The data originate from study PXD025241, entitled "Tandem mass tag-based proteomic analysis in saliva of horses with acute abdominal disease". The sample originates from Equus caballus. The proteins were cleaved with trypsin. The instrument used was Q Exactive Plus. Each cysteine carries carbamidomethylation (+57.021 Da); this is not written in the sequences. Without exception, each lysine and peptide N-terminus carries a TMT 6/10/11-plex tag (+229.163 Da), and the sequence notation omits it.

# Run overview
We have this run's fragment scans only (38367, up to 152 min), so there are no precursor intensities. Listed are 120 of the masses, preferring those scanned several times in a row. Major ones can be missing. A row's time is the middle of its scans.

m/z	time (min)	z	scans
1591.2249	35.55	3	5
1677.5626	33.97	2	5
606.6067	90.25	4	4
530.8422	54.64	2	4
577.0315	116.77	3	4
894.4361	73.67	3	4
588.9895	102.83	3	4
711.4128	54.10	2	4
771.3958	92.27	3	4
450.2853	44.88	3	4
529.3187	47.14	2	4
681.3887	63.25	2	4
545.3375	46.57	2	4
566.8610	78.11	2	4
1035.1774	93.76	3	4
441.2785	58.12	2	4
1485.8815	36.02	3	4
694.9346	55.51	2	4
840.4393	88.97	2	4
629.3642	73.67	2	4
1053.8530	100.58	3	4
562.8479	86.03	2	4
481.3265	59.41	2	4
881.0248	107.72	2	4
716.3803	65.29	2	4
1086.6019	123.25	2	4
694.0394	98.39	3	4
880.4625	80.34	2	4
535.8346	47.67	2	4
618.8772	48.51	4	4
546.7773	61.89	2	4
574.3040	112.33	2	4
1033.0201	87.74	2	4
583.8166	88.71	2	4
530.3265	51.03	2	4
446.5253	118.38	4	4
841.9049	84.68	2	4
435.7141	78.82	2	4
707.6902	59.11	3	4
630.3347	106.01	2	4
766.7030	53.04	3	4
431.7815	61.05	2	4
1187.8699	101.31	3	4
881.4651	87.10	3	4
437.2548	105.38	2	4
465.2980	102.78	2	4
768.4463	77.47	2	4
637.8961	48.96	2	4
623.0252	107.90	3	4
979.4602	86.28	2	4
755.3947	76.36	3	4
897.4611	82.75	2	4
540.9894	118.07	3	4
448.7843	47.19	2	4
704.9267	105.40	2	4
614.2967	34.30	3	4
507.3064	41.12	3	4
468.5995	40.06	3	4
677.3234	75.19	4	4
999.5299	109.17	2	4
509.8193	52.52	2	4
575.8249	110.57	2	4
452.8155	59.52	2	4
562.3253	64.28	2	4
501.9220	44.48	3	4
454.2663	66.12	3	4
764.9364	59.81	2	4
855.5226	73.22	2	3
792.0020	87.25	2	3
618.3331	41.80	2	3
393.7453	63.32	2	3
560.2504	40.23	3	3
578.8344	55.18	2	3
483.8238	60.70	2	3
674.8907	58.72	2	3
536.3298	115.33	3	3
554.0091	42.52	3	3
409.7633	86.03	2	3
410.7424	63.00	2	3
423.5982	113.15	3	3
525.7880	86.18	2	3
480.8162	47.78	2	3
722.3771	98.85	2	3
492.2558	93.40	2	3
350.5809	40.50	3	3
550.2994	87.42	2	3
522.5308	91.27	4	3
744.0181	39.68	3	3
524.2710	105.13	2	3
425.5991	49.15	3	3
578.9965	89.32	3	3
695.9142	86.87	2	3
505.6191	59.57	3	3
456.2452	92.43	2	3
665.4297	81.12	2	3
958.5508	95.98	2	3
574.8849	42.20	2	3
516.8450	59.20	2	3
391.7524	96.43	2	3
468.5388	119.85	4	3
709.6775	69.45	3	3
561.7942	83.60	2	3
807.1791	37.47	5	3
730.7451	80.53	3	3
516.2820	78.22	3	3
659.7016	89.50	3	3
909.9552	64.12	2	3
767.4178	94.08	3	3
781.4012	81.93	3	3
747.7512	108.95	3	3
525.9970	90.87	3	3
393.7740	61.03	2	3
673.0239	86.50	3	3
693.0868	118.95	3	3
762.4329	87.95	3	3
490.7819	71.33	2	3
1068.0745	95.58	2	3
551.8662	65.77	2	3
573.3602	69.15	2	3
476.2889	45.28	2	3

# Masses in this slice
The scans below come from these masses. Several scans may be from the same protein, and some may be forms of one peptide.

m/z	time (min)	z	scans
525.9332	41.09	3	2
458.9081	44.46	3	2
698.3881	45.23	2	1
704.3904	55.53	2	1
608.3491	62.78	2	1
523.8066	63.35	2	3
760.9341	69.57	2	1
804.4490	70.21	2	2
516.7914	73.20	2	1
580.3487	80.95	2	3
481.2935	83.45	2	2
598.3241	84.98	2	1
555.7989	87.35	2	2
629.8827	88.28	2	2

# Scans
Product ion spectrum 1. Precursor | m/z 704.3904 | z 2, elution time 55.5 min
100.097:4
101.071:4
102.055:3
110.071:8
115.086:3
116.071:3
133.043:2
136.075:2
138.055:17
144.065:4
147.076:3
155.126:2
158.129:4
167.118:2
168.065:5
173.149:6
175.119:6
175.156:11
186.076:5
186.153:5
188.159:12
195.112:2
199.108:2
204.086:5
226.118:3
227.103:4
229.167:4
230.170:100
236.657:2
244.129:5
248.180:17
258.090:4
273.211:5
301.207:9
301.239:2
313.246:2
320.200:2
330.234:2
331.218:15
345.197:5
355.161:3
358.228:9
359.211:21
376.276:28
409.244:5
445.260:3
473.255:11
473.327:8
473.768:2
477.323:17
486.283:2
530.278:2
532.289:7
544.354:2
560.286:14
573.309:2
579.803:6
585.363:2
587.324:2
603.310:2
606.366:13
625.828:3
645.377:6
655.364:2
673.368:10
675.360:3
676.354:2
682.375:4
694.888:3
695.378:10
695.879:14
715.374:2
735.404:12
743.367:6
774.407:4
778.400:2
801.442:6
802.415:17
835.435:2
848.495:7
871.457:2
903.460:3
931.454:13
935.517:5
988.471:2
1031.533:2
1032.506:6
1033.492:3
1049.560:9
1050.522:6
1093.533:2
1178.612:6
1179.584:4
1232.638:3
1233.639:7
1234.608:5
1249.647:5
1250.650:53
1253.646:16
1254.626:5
Sequence: ENSLEETK (prob. 0.99)
Source protein: Keratin, type I cytoskeletal 14 (KRT14, P02533, Homo sapiens) (or a close relative), a common contaminant
Explained peaks: immonium E at 102.055, intact tag at 230.170, a1+ at 331.218, b1+ at 359.211, y1+ at 376.276, a2+ at 445.260, b2+ at 473.255, y2+ at 477.323, a3+ at 532.289, b3+ at 560.286, y3+ at 606.366, a4+ at 645.377, b4-H2O+ at 655.364, b4+ at 673.368, prec-H2O++ at 695.378, prec-NH3++ at 695.879, y4+ at 735.404, b5+ at 802.415, y5+ at 848.495, a6+ at 903.460, b6+ at 931.454, y6+ at 935.517, b7+ at 1032.506, y7+ at 1049.560

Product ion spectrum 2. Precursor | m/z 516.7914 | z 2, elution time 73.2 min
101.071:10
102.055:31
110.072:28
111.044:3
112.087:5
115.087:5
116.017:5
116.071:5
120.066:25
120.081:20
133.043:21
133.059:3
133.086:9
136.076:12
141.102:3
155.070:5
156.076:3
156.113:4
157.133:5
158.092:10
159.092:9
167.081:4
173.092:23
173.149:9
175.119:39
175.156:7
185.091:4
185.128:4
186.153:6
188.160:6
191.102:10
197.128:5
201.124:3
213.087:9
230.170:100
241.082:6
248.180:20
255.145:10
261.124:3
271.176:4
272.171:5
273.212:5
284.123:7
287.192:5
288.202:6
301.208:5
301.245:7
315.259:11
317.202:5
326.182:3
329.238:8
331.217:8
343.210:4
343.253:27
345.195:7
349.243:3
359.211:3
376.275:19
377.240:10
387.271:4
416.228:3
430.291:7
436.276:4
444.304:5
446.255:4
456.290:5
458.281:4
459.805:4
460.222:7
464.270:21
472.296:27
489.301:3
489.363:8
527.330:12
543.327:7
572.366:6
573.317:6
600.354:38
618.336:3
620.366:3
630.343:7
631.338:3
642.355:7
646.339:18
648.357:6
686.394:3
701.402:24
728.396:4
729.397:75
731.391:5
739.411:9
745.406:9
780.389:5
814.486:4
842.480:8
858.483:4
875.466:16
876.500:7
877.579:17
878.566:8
Sequence: LEQEIAT (prob. 0.99)
Source protein: Keratin, type I cytoskeletal 14 (KRT14, P02533, Homo sapiens) (or a close relative), a common contaminant
Explained peaks: immonium Q at 101.071, y1-H2O+ at 102.055, y1+ at 120.066, y2-H2O+ at 173.092, y2+ at 191.102, intact tag at 230.170, a1+ at 315.259, b1+ at 343.253, a2+ at 444.304, b2+ at 472.296, b3+ at 600.354, a4+ at 701.402, b4+ at 729.397, a5+ at 814.486, b5+ at 842.480

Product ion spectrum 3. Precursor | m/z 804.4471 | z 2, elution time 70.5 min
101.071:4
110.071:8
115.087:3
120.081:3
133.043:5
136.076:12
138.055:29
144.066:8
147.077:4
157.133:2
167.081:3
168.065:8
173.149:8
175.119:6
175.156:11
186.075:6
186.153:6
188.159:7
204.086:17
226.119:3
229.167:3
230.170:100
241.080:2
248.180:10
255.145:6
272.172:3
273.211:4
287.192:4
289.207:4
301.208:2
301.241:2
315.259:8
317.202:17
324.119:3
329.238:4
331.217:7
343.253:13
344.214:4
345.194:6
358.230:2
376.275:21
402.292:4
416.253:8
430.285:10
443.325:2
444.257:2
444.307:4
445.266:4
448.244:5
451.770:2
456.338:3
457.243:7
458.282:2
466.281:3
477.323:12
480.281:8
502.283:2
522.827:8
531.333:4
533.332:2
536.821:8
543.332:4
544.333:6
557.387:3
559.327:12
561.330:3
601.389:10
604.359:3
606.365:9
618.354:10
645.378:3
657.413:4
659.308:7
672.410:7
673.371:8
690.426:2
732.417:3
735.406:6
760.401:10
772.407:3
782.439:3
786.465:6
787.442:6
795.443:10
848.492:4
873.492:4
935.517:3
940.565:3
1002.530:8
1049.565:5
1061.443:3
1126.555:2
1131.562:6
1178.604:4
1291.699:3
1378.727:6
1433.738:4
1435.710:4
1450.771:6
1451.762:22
Relative to scan 1, the neutral mass is about 200.11 Da heavier. The peaks in common include that scan's y1+, y2+, y3+, y4+, y5+, y6+ and y7+. Moved by the same mass: scan 1's b1+ to 559.327 (b3+ here), b2+ to 673.371 (b4+ here), b3+ to 760.401 (b5+ here), b4+ to 873.492 (b6+ here), b5+ to 1002.530 (b7+ here).
Sequence: SLENSLEETK (prob. 0.99)
Source protein: Keratin, type I cytoskeletal 14 (KRT14, P02533, Homo sapiens) (or a close relative), a common contaminant
Explained peaks: intact tag at 230.170, a1+ at 289.207, b1+ at 317.202, y1+ at 376.275, a2+ at 402.292, b2+ at 430.285, y2+ at 477.323, a3+ at 531.333, b3+ at 559.327, y3+ at 606.365, a4+ at 645.378, b4+ at 673.371, y4+ at 735.406, b5+ at 760.401, prec-H2O++ at 795.443, y5+ at 848.492, b6+ at 873.492, y6+ at 935.517, b7+ at 1002.530, y7+ at 1049.565, b8+ at 1131.562, y8+ at 1178.604, y9+ at 1291.699

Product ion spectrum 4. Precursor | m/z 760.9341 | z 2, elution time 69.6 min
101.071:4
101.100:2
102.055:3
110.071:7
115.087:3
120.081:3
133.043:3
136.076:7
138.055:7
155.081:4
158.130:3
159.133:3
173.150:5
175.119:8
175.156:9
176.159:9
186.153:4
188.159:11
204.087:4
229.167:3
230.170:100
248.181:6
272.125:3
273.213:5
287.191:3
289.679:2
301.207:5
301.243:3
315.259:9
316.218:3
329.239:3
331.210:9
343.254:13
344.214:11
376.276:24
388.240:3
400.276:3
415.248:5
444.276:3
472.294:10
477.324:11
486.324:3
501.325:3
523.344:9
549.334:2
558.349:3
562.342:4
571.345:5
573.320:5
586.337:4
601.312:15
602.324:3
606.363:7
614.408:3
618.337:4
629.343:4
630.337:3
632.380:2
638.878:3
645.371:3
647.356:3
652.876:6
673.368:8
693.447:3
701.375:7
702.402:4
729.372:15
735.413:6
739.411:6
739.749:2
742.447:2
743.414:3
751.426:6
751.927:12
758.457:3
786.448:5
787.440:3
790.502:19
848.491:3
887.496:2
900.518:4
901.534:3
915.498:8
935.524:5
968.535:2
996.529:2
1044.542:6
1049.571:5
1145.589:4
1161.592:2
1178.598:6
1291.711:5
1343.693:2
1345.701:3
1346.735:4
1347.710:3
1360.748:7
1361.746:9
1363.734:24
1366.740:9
Compared with scan 3, this peptide measures about 87.03 Da lighter. Shared peaks include scan 3's y1+, y2+, y3+, y4+, y5+, y6+, y7+ and y8+. Moved by the same mass: scan 3's b2+ to 343.254 (b1+ here), b3+ to 472.294 (b2+ here), b4+ to 586.337 (b3+ here), b5+ to 673.368 (b4+ here), b6+ to 786.448 (b5+ here).
Sequence: LENSLEETK (prob. 0.99)
Source protein: Keratin, type I cytoskeletal 14 (KRT14, P02533, Homo sapiens) (or a close relative), a common contaminant
Explained peaks: immonium E at 102.055, intact tag at 230.170, a1+ at 315.259, b1+ at 343.254, y1+ at 376.276, b2+ at 472.294, y2+ at 477.324, a3+ at 558.349, b3+ at 586.337, y3+ at 606.363, b4+ at 673.368, y4+ at 735.413, prec-H2O++ at 751.927, a5+ at 758.457, b5+ at 786.448, y5+ at 848.491, a6+ at 887.496, b6+ at 915.498, y6+ at 935.524, b7+ at 1044.542, y7+ at 1049.571, b8+ at 1145.589, y8-NH3+ at 1161.592, y8+ at 1178.598

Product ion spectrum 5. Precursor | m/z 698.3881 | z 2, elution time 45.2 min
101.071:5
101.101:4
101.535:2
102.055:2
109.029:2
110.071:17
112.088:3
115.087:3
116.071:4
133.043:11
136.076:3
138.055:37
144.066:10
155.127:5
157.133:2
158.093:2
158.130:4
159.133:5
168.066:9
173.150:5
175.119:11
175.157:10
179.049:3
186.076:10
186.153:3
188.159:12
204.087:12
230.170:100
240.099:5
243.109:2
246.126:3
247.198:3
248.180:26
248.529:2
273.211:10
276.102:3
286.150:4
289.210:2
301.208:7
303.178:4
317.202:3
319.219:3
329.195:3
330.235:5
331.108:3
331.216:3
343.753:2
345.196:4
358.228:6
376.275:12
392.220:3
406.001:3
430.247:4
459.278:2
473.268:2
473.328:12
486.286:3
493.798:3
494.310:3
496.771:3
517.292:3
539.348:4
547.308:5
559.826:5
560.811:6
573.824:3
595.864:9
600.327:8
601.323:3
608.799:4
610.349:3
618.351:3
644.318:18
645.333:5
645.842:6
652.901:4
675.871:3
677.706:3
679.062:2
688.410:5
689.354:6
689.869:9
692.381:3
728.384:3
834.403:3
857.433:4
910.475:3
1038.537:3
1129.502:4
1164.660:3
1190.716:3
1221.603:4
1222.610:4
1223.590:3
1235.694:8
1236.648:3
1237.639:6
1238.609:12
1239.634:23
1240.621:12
Sequence: QQNQEYK (prob. 0.75)
Source protein: Keratin, type I cytoskeletal 14 (KRT14, P02533, Homo sapiens) (or a close relative), a common contaminant, if the peptide is right
Explained peaks: immonium Q at 101.071, immonium E at 102.055, immonium Y at 136.076, intact tag at 230.170, a1+ at 330.235, b1+ at 358.228, y1+ at 376.275, b2+ at 486.286, y2+ at 539.348, b3+ at 600.327, prec-NH3++ at 689.869, b4+ at 728.384, b5+ at 857.433, y5+ at 910.475, y6+ at 1038.537

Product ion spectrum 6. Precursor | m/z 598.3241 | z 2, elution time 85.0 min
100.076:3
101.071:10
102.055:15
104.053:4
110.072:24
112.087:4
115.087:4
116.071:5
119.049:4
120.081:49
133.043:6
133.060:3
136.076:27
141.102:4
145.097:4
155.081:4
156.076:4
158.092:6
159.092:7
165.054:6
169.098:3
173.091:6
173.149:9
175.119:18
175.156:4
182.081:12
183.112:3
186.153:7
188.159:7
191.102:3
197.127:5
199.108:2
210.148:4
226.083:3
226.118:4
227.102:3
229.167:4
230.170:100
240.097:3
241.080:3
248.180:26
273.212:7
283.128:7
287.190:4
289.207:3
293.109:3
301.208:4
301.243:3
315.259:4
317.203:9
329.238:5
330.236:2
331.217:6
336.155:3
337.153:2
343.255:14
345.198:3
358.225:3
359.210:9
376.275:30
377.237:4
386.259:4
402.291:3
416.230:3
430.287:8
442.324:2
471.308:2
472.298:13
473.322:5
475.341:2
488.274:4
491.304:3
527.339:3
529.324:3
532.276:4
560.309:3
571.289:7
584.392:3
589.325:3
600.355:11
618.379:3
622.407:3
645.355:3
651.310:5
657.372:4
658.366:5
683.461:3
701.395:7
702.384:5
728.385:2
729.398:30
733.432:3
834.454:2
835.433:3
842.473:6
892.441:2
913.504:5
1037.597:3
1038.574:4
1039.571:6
Against scan 2, the neutral mass is about 163.07 Da heavier. Recurring here: scan 2's b1+, b2+, b3+, b4+ and b5+. Moved by the same mass: that scan's y1+ to 283.128 (y2+ here).
Sequence: LEQEIATY (prob. 0.99)
Source protein: Keratin, type I cytoskeletal 14 (KRT14, P02533, Homo sapiens) (or a close relative), a common contaminant
Explained peaks: immonium Q at 101.071, immonium E at 102.055, immonium Y at 136.076, y1+ at 182.081, intact tag at 230.170, y2+ at 283.128, a1+ at 315.259, y3-H2O+ at 336.155, b1+ at 343.255, b2+ at 472.298, prec-H2O++ at 589.325, b3+ at 600.355, b4+ at 729.398, b5+ at 842.473, b6+ at 913.504

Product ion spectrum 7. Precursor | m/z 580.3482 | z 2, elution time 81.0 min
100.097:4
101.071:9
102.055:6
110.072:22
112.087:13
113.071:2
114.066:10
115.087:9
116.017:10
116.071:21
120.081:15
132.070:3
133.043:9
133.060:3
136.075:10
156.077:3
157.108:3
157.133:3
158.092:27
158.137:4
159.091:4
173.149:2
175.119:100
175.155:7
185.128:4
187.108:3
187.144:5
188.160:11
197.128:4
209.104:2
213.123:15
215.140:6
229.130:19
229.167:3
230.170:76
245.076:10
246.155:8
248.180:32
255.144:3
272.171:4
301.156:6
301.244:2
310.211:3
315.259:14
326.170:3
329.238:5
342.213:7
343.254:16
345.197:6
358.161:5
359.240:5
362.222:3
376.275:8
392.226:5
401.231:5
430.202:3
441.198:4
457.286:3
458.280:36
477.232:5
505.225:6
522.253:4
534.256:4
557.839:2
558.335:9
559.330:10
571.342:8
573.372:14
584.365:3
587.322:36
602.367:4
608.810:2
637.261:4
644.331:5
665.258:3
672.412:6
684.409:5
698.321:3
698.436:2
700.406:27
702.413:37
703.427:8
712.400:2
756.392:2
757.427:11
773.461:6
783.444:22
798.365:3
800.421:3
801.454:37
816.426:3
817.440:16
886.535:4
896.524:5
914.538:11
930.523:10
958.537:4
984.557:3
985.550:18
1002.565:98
Sequence: LDELTLAR (prob. 0.99)
Source protein: Keratin, type I cytoskeletal 14 (KRT14, P02533, Homo sapiens) (or a close relative), a common contaminant
Explained peaks: immonium E at 102.055, immonium R-NH3 at 112.087, y1-H2O+ at 157.108, internal-LA-CO at 157.133, y1-NH3+ at 158.092, y1+ at 175.119, internal-LA at 185.128, internal-LT-CO at 187.144, internal-LT-H2O at 197.128, internal-LT at 215.140, y2-NH3+ at 229.130, intact tag at 230.170, internal-DE at 245.076, y2+ at 246.155, a1+ at 315.259, y3-NH3+ at 342.213, b1+ at 343.254, internal-DEL at 358.161, y3+ at 359.240, b2+ at 458.280, a3+ at 559.330, prec-H2O++ at 571.342, y5+ at 573.372, b3+ at 587.322, a4+ at 672.412, y6-H2O+ at 684.409, b4+ at 700.406, y6+ at 702.413, a5+ at 773.461, b5-H2O+ at 783.444, y7-NH3+ at 800.421, b5+ at 801.454, y7+ at 817.440, b6-H2O+ at 896.524, b6+ at 914.538

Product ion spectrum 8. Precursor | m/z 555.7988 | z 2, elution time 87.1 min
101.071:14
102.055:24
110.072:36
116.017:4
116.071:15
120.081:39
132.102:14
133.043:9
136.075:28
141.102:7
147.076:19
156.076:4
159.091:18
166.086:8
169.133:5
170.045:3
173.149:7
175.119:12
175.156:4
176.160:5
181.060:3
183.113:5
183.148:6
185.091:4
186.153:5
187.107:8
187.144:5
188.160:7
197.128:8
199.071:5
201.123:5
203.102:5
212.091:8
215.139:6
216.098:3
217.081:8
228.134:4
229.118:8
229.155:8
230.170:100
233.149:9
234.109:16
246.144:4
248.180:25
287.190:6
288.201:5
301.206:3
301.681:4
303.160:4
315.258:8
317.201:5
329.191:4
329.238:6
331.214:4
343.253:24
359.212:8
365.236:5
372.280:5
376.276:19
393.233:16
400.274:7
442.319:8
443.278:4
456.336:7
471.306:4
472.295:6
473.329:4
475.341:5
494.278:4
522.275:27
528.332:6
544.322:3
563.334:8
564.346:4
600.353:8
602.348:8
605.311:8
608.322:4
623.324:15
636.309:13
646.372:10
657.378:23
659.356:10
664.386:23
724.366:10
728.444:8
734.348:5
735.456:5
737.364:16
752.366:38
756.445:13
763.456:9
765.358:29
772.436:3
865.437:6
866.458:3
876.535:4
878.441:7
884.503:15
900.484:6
Sequence: YETELNL (prob. 0.98)
Source protein: Keratin, type I cytoskeletal 14 (KRT14, P02533, Homo sapiens) (or a close relative), a common contaminant
Explained peaks: immonium E at 102.055, y1+ at 132.102, immonium Y at 136.075, y2-H2O+ at 228.134, y2-NH3+ at 229.118, intact tag at 230.170, y2+ at 246.144, a1+ at 365.236, b1+ at 393.233, a2+ at 494.278, b2+ at 522.275, b3-H2O+ at 605.311, b3+ at 623.324, a4+ at 724.366, b4+ at 752.366

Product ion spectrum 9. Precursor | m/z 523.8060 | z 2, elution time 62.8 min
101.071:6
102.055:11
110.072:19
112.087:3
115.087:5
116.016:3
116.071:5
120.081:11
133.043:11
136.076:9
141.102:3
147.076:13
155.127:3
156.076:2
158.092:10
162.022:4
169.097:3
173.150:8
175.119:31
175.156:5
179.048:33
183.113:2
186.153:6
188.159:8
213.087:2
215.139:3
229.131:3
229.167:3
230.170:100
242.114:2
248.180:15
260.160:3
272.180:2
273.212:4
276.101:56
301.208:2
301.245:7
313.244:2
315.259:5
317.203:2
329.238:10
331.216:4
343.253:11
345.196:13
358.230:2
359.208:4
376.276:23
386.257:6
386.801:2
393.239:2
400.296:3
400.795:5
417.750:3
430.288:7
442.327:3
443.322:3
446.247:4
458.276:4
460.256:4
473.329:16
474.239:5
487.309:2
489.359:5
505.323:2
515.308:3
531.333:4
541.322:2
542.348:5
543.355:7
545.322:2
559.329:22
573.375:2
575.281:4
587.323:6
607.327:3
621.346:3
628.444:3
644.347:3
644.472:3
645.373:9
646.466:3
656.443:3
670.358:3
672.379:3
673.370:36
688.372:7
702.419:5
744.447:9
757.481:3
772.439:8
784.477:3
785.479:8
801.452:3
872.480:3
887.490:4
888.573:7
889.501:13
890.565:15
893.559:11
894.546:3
Against scan 7, this peptide measures about 113.08 Da lighter. Recurring here: scan 7's y1+, y5+ and y6+. Shifted by that mass: scan 7's b2+ to 345.196 (b1+ here), b3+ to 474.239 (b2+ here), b4+ to 587.323 (b3+ here), b5+ to 688.372 (b4+ here), b6+ to 801.452 (b5+ here).
Sequence: DELTLAR (prob. 0.70)
Source protein: Keratin, type I cytoskeletal 14 (KRT14, P02533, Homo sapiens) (or a close relative), a common contaminant, if the peptide is right
Explained peaks: immonium E at 102.055, immonium R-NH3 at 112.087, y1-NH3+ at 158.092, y1+ at 175.119, y2-NH3+ at 229.131, intact tag at 230.170, a1+ at 317.203, b1+ at 345.196, a2+ at 446.247, b2+ at 474.239, a3+ at 559.329, y5+ at 573.375, b3+ at 587.323, b4-H2O+ at 670.358, b4+ at 688.372, y6+ at 702.419, b5+ at 801.452, b6+ at 872.480

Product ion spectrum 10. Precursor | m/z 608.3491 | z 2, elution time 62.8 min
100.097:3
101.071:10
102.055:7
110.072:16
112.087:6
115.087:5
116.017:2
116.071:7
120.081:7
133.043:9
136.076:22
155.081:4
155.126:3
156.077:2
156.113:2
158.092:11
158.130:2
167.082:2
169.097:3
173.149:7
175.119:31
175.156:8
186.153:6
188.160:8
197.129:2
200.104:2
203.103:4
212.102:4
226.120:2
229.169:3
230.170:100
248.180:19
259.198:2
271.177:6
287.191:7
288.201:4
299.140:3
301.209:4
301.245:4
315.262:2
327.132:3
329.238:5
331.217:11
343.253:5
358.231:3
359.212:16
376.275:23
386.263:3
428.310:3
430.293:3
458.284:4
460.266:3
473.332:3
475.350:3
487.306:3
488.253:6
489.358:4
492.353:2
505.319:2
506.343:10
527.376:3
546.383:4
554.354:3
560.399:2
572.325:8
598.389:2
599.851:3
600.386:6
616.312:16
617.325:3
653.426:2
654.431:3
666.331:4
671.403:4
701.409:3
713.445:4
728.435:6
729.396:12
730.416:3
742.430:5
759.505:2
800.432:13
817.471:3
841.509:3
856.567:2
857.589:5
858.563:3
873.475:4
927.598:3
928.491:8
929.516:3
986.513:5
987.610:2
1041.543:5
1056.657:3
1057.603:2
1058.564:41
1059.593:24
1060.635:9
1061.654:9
Sequence: EEQLAQLR (prob. 0.99)
Source protein: Keratin, type I cytoskeletal 14 (KRT14, P02533, Homo sapiens) (or a close relative), a common contaminant
Explained peaks: immonium Q at 101.071, immonium E at 102.055, immonium R-NH3 at 112.087, y1-NH3+ at 158.092, y1+ at 175.119, intact tag at 230.170, y2-NH3+ at 271.177, y2+ at 288.201, a1+ at 331.217, b1+ at 359.212, b2+ at 488.253, y5+ at 600.386, b3+ at 616.312, y6+ at 728.435, b4+ at 729.396, b5+ at 800.432, b6+ at 928.491

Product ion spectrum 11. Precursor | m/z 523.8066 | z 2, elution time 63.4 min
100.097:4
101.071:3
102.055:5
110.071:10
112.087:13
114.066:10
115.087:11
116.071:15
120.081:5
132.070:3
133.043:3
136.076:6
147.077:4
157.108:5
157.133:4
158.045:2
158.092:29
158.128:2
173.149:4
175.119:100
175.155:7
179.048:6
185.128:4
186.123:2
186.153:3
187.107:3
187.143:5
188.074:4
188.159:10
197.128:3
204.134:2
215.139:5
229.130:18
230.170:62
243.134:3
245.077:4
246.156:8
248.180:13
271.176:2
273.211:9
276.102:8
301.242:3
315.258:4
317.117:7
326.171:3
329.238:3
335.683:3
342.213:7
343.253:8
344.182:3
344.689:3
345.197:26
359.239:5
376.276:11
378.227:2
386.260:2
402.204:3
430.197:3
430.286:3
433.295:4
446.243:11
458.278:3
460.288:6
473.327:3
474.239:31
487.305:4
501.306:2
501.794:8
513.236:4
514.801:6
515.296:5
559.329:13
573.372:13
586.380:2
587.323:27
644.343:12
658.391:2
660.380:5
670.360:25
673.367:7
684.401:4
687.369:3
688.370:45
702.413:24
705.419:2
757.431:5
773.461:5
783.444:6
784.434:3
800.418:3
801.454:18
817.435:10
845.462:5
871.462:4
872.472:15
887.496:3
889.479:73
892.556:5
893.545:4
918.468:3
Relative to scan 7, the neutral mass is about 113.08 Da lighter. The peaks in common include scan 7's y1+, y2+, y3+, y5+ and y6+. Shifted by that mass: that scan's b2+ to 345.197 (b1+ here), b3+ to 474.239 (b2+ here), b4+ to 587.323 (b3+ here), b5+ to 688.370 (b4+ here), b6+ to 801.454 (b5+ here).
Sequence: DELTLAR (prob. 0.99)
Source protein: Keratin, type I cytoskeletal 14 (KRT14, P02533, Homo sapiens) (or a close relative), a common contaminant
Explained peaks: immonium E at 102.055, immonium R-NH3 at 112.087, y1-H2O+ at 157.108, internal-LA-CO at 157.133, y1-NH3+ at 158.092, y1+ at 175.119, internal-LA at 185.128, internal-LT-CO at 187.143, internal-LT-H2O at 197.128, internal-LT at 215.139, y2-NH3+ at 229.130, intact tag at 230.170, internal-EL at 243.134, y2+ at 246.156, internal-ELT-H2O at 326.171, y3-NH3+ at 342.213, internal-ELT at 344.182, b1+ at 345.197, y3+ at 359.239, a2+ at 446.243, y4+ at 460.288, b2+ at 474.239, prec-H2O++ at 514.801, prec-NH3++ at 515.296, a3+ at 559.329, y5+ at 573.372, b3+ at 587.323, b4-H2O+ at 670.360, y6-H2O+ at 684.401, b4+ at 688.370, y6+ at 702.413, a5+ at 773.461, b5-H2O+ at 783.444, b5+ at 801.454

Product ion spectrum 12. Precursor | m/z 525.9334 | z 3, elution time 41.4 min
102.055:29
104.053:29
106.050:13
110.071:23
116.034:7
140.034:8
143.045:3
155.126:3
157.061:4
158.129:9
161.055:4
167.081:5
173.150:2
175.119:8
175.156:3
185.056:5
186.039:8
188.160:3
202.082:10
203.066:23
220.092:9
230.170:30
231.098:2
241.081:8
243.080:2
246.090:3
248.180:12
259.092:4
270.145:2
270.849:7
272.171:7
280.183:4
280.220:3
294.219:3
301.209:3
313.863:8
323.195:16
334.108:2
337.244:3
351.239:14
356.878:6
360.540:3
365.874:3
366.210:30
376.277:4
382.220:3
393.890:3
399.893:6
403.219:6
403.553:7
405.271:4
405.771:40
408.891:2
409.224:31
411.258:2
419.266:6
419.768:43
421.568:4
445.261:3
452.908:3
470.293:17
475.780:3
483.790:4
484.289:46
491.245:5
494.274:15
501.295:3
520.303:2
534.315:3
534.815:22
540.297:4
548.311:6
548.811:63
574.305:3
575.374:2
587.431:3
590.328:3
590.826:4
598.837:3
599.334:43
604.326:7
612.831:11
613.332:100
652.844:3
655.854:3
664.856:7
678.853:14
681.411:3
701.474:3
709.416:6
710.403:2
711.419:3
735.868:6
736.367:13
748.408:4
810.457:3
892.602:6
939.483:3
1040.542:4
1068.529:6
Sequence: KNHEEEM(ox)NA (prob. 0.90)
Source protein: Keratin, type I cytoskeletal 14 (KRT14, P02533, Homo sapiens) (or a close relative), a common contaminant
Explained peaks: immonium E at 102.055, immonium M at 104.053, immonium H at 110.071, intact tag at 230.170, b1++ at 294.219, y3-NH3+ at 334.108, b2++ at 351.239, b3-NH3++ at 411.258, b3++ at 419.768, b4-NH3++ at 475.780, b4++ at 484.289, b5-NH3++ at 540.297, b5++ at 548.811, b1+ at 587.431, b6-H2O++ at 604.326, b6++ at 613.332, b2+ at 701.474

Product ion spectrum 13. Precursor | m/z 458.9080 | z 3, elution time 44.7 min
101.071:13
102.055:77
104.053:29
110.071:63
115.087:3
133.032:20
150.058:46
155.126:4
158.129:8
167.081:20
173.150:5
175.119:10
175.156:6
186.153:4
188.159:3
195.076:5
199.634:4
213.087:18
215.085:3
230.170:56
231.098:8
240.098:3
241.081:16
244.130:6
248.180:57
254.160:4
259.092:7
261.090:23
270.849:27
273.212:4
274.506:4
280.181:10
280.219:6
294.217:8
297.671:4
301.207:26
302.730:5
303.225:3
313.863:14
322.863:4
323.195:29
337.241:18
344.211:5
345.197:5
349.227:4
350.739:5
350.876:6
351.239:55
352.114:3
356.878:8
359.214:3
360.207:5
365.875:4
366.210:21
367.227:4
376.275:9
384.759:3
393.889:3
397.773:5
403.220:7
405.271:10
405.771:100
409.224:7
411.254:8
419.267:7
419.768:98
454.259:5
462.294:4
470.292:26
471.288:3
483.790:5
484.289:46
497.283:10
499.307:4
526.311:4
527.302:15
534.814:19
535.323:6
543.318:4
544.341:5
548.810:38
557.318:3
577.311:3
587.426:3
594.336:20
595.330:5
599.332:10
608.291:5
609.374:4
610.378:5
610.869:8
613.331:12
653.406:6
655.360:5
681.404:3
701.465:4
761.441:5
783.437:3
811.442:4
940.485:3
Relative to scan 12, the neutral mass is about 201.08 Da lighter. The peaks in common include scan 12's b1+, b1++, b2+, b2++, b3++, b4++, b5++ and b6++.
Sequence: KNHEEEM (prob. 0.95)
Source protein: Keratin, type I cytoskeletal 14 (KRT14, P02533, Homo sapiens) (or a close relative), a common contaminant
Explained peaks: immonium E at 102.055, immonium M at 104.053, immonium H at 110.071, y1+ at 150.058, intact tag at 230.170, y2-H2O+ at 261.090, b1++ at 294.217, b2++ at 351.239, b3-NH3++ at 411.254, b3++ at 419.768, b4++ at 484.289, b5++ at 548.810, b1+ at 587.426, b6++ at 613.331, b2+ at 701.465

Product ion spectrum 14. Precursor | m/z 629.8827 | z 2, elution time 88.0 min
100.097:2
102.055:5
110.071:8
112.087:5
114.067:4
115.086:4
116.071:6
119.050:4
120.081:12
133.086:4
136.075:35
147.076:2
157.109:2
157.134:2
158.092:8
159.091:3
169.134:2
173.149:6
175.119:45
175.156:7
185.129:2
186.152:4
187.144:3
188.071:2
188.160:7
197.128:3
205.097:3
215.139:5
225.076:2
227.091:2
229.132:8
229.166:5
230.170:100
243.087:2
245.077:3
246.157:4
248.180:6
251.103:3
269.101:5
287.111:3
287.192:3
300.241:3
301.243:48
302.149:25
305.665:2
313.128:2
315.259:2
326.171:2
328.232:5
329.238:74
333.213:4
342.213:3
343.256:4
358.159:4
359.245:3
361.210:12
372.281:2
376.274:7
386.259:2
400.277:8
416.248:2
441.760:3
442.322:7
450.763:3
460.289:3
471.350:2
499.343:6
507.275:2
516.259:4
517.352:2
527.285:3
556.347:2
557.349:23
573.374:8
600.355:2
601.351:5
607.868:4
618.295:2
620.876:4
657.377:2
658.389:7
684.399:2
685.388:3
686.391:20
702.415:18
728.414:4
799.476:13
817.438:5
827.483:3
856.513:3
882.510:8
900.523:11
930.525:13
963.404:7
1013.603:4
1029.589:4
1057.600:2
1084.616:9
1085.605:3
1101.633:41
Against scan 7, the neutral mass is about 99.07 Da heavier. Recurring here: that scan's y1+, y2+, y3+, y5+, y6+ and y7+. Shifted by that mass: that scan's b1+ to 442.322 (b2+ here), b2+ to 557.349 (b3+ here), b3+ to 686.391 (b4+ here), b4+ to 799.476 (b5+ here), b5+ to 900.523 (b6+ here).
Sequence: VLDELTLAR (prob. 0.99)
Source protein: Keratin, type I cytoskeletal 14 (KRT14, P02533, Homo sapiens) (or a close relative), a common contaminant
Explained peaks: immonium E at 102.055, immonium R-NH3 at 112.087, y1-H2O+ at 157.109, internal-LA-CO at 157.134, y1-NH3+ at 158.092, y1+ at 175.119, internal-LA at 185.129, internal-LT-CO at 187.144, internal-LT-H2O at 197.128, internal-LT at 215.139, y2-NH3+ at 229.132, intact tag at 230.170, internal-DE at 245.077, y2+ at 246.157, y5++ at 287.192, a1+ at 301.243, b1+ at 329.238, y3-NH3+ at 342.213, internal-LDE at 358.159, y3+ at 359.245, b2+ at 442.322, y4+ at 460.289, y5-NH3+ at 556.347, b3+ at 557.349, y5+ at 573.374, prec-H2O++ at 620.876, y6-H2O+ at 684.399, y6-NH3+ at 685.388, b4+ at 686.391, y6+ at 702.415, b5+ at 799.476, y7+ at 817.438, b6-H2O+ at 882.510, b6+ at 900.523, y8+ at 930.525, b7+ at 1013.603

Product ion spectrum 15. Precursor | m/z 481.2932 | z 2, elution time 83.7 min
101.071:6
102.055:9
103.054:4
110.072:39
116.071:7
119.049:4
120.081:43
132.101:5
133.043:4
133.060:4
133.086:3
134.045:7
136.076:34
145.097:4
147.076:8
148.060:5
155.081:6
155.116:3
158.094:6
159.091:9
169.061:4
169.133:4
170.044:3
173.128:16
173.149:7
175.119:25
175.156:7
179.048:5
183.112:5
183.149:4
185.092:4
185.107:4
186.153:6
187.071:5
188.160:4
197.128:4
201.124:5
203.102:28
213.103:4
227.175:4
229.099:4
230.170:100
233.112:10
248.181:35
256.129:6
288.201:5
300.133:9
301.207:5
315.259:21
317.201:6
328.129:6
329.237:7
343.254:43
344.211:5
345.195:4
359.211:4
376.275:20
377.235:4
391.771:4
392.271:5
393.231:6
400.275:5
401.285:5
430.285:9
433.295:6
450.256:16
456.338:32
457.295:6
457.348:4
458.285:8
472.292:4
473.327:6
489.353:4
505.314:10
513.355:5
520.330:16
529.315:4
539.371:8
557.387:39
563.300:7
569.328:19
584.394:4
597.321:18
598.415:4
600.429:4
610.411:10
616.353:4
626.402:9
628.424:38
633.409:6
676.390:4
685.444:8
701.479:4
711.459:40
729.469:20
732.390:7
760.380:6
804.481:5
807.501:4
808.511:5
Sequence: ILTATVD (prob. 0.98)
Source protein: Keratin, type I cytoskeletal 14 (KRT14, P02533, Homo sapiens) (or a close relative), a common contaminant
Explained peaks: y1+ at 134.045, intact tag at 230.170, y2+ at 233.112, a1+ at 315.259, b1+ at 343.254, b2+ at 456.338, b3-H2O+ at 539.371, b3+ at 557.387, a4+ at 600.429, b4-H2O+ at 610.411, b4+ at 628.424, a5+ at 701.479, b5-H2O+ at 711.459, b5+ at 729.469

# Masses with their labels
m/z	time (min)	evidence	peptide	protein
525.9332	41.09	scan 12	KNHEEEM(ox)NA	KRT14 of Homo sapiens (or a close relative), a contaminant
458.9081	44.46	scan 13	KNHEEEM	KRT14 of Homo sapiens (or a close relative), a contaminant
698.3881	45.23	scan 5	QQNQEYK (uncertain)	KRT14 of Homo sapiens (or a close relative), a contaminant, if the peptide is right
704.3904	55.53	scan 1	ENSLEETK	KRT14 of Homo sapiens (or a close relative), a contaminant
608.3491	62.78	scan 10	EEQLAQLR	KRT14 of Homo sapiens (or a close relative), a contaminant
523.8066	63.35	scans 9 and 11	DELTLAR	KRT14 of Homo sapiens (or a close relative), a contaminant
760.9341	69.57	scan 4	LENSLEETK	KRT14 of Homo sapiens (or a close relative), a contaminant
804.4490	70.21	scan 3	SLENSLEETK	KRT14 of Homo sapiens (or a close relative), a contaminant
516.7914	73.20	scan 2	LEQEIAT	KRT14 of Homo sapiens (or a close relative), a contaminant
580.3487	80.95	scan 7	LDELTLAR	KRT14 of Homo sapiens (or a close relative), a contaminant
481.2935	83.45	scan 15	ILTATVD	KRT14 of Homo sapiens (or a close relative), a contaminant
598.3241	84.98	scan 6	LEQEIATY	KRT14 of Homo sapiens (or a close relative), a contaminant
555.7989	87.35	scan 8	YETELNL	KRT14 of Homo sapiens (or a close relative), a contaminant
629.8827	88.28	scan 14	VLDELTLAR	KRT14 of Homo sapiens (or a close relative), a contaminant

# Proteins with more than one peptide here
- Scans 1, 2, 3, 4, 6, 7, 8, 10, 11, 12, 13, 14 and 15: 13 peptides of Keratin, type I cytoskeletal 14 (KRT14, P02533, Homo sapiens), a common contaminant. These scans cover residues 176-182, 204-210, 224-232, 251-259, 354-363, 381-388 and 408-415 of its 472 residues. Scans 5 and 9 may belong here too.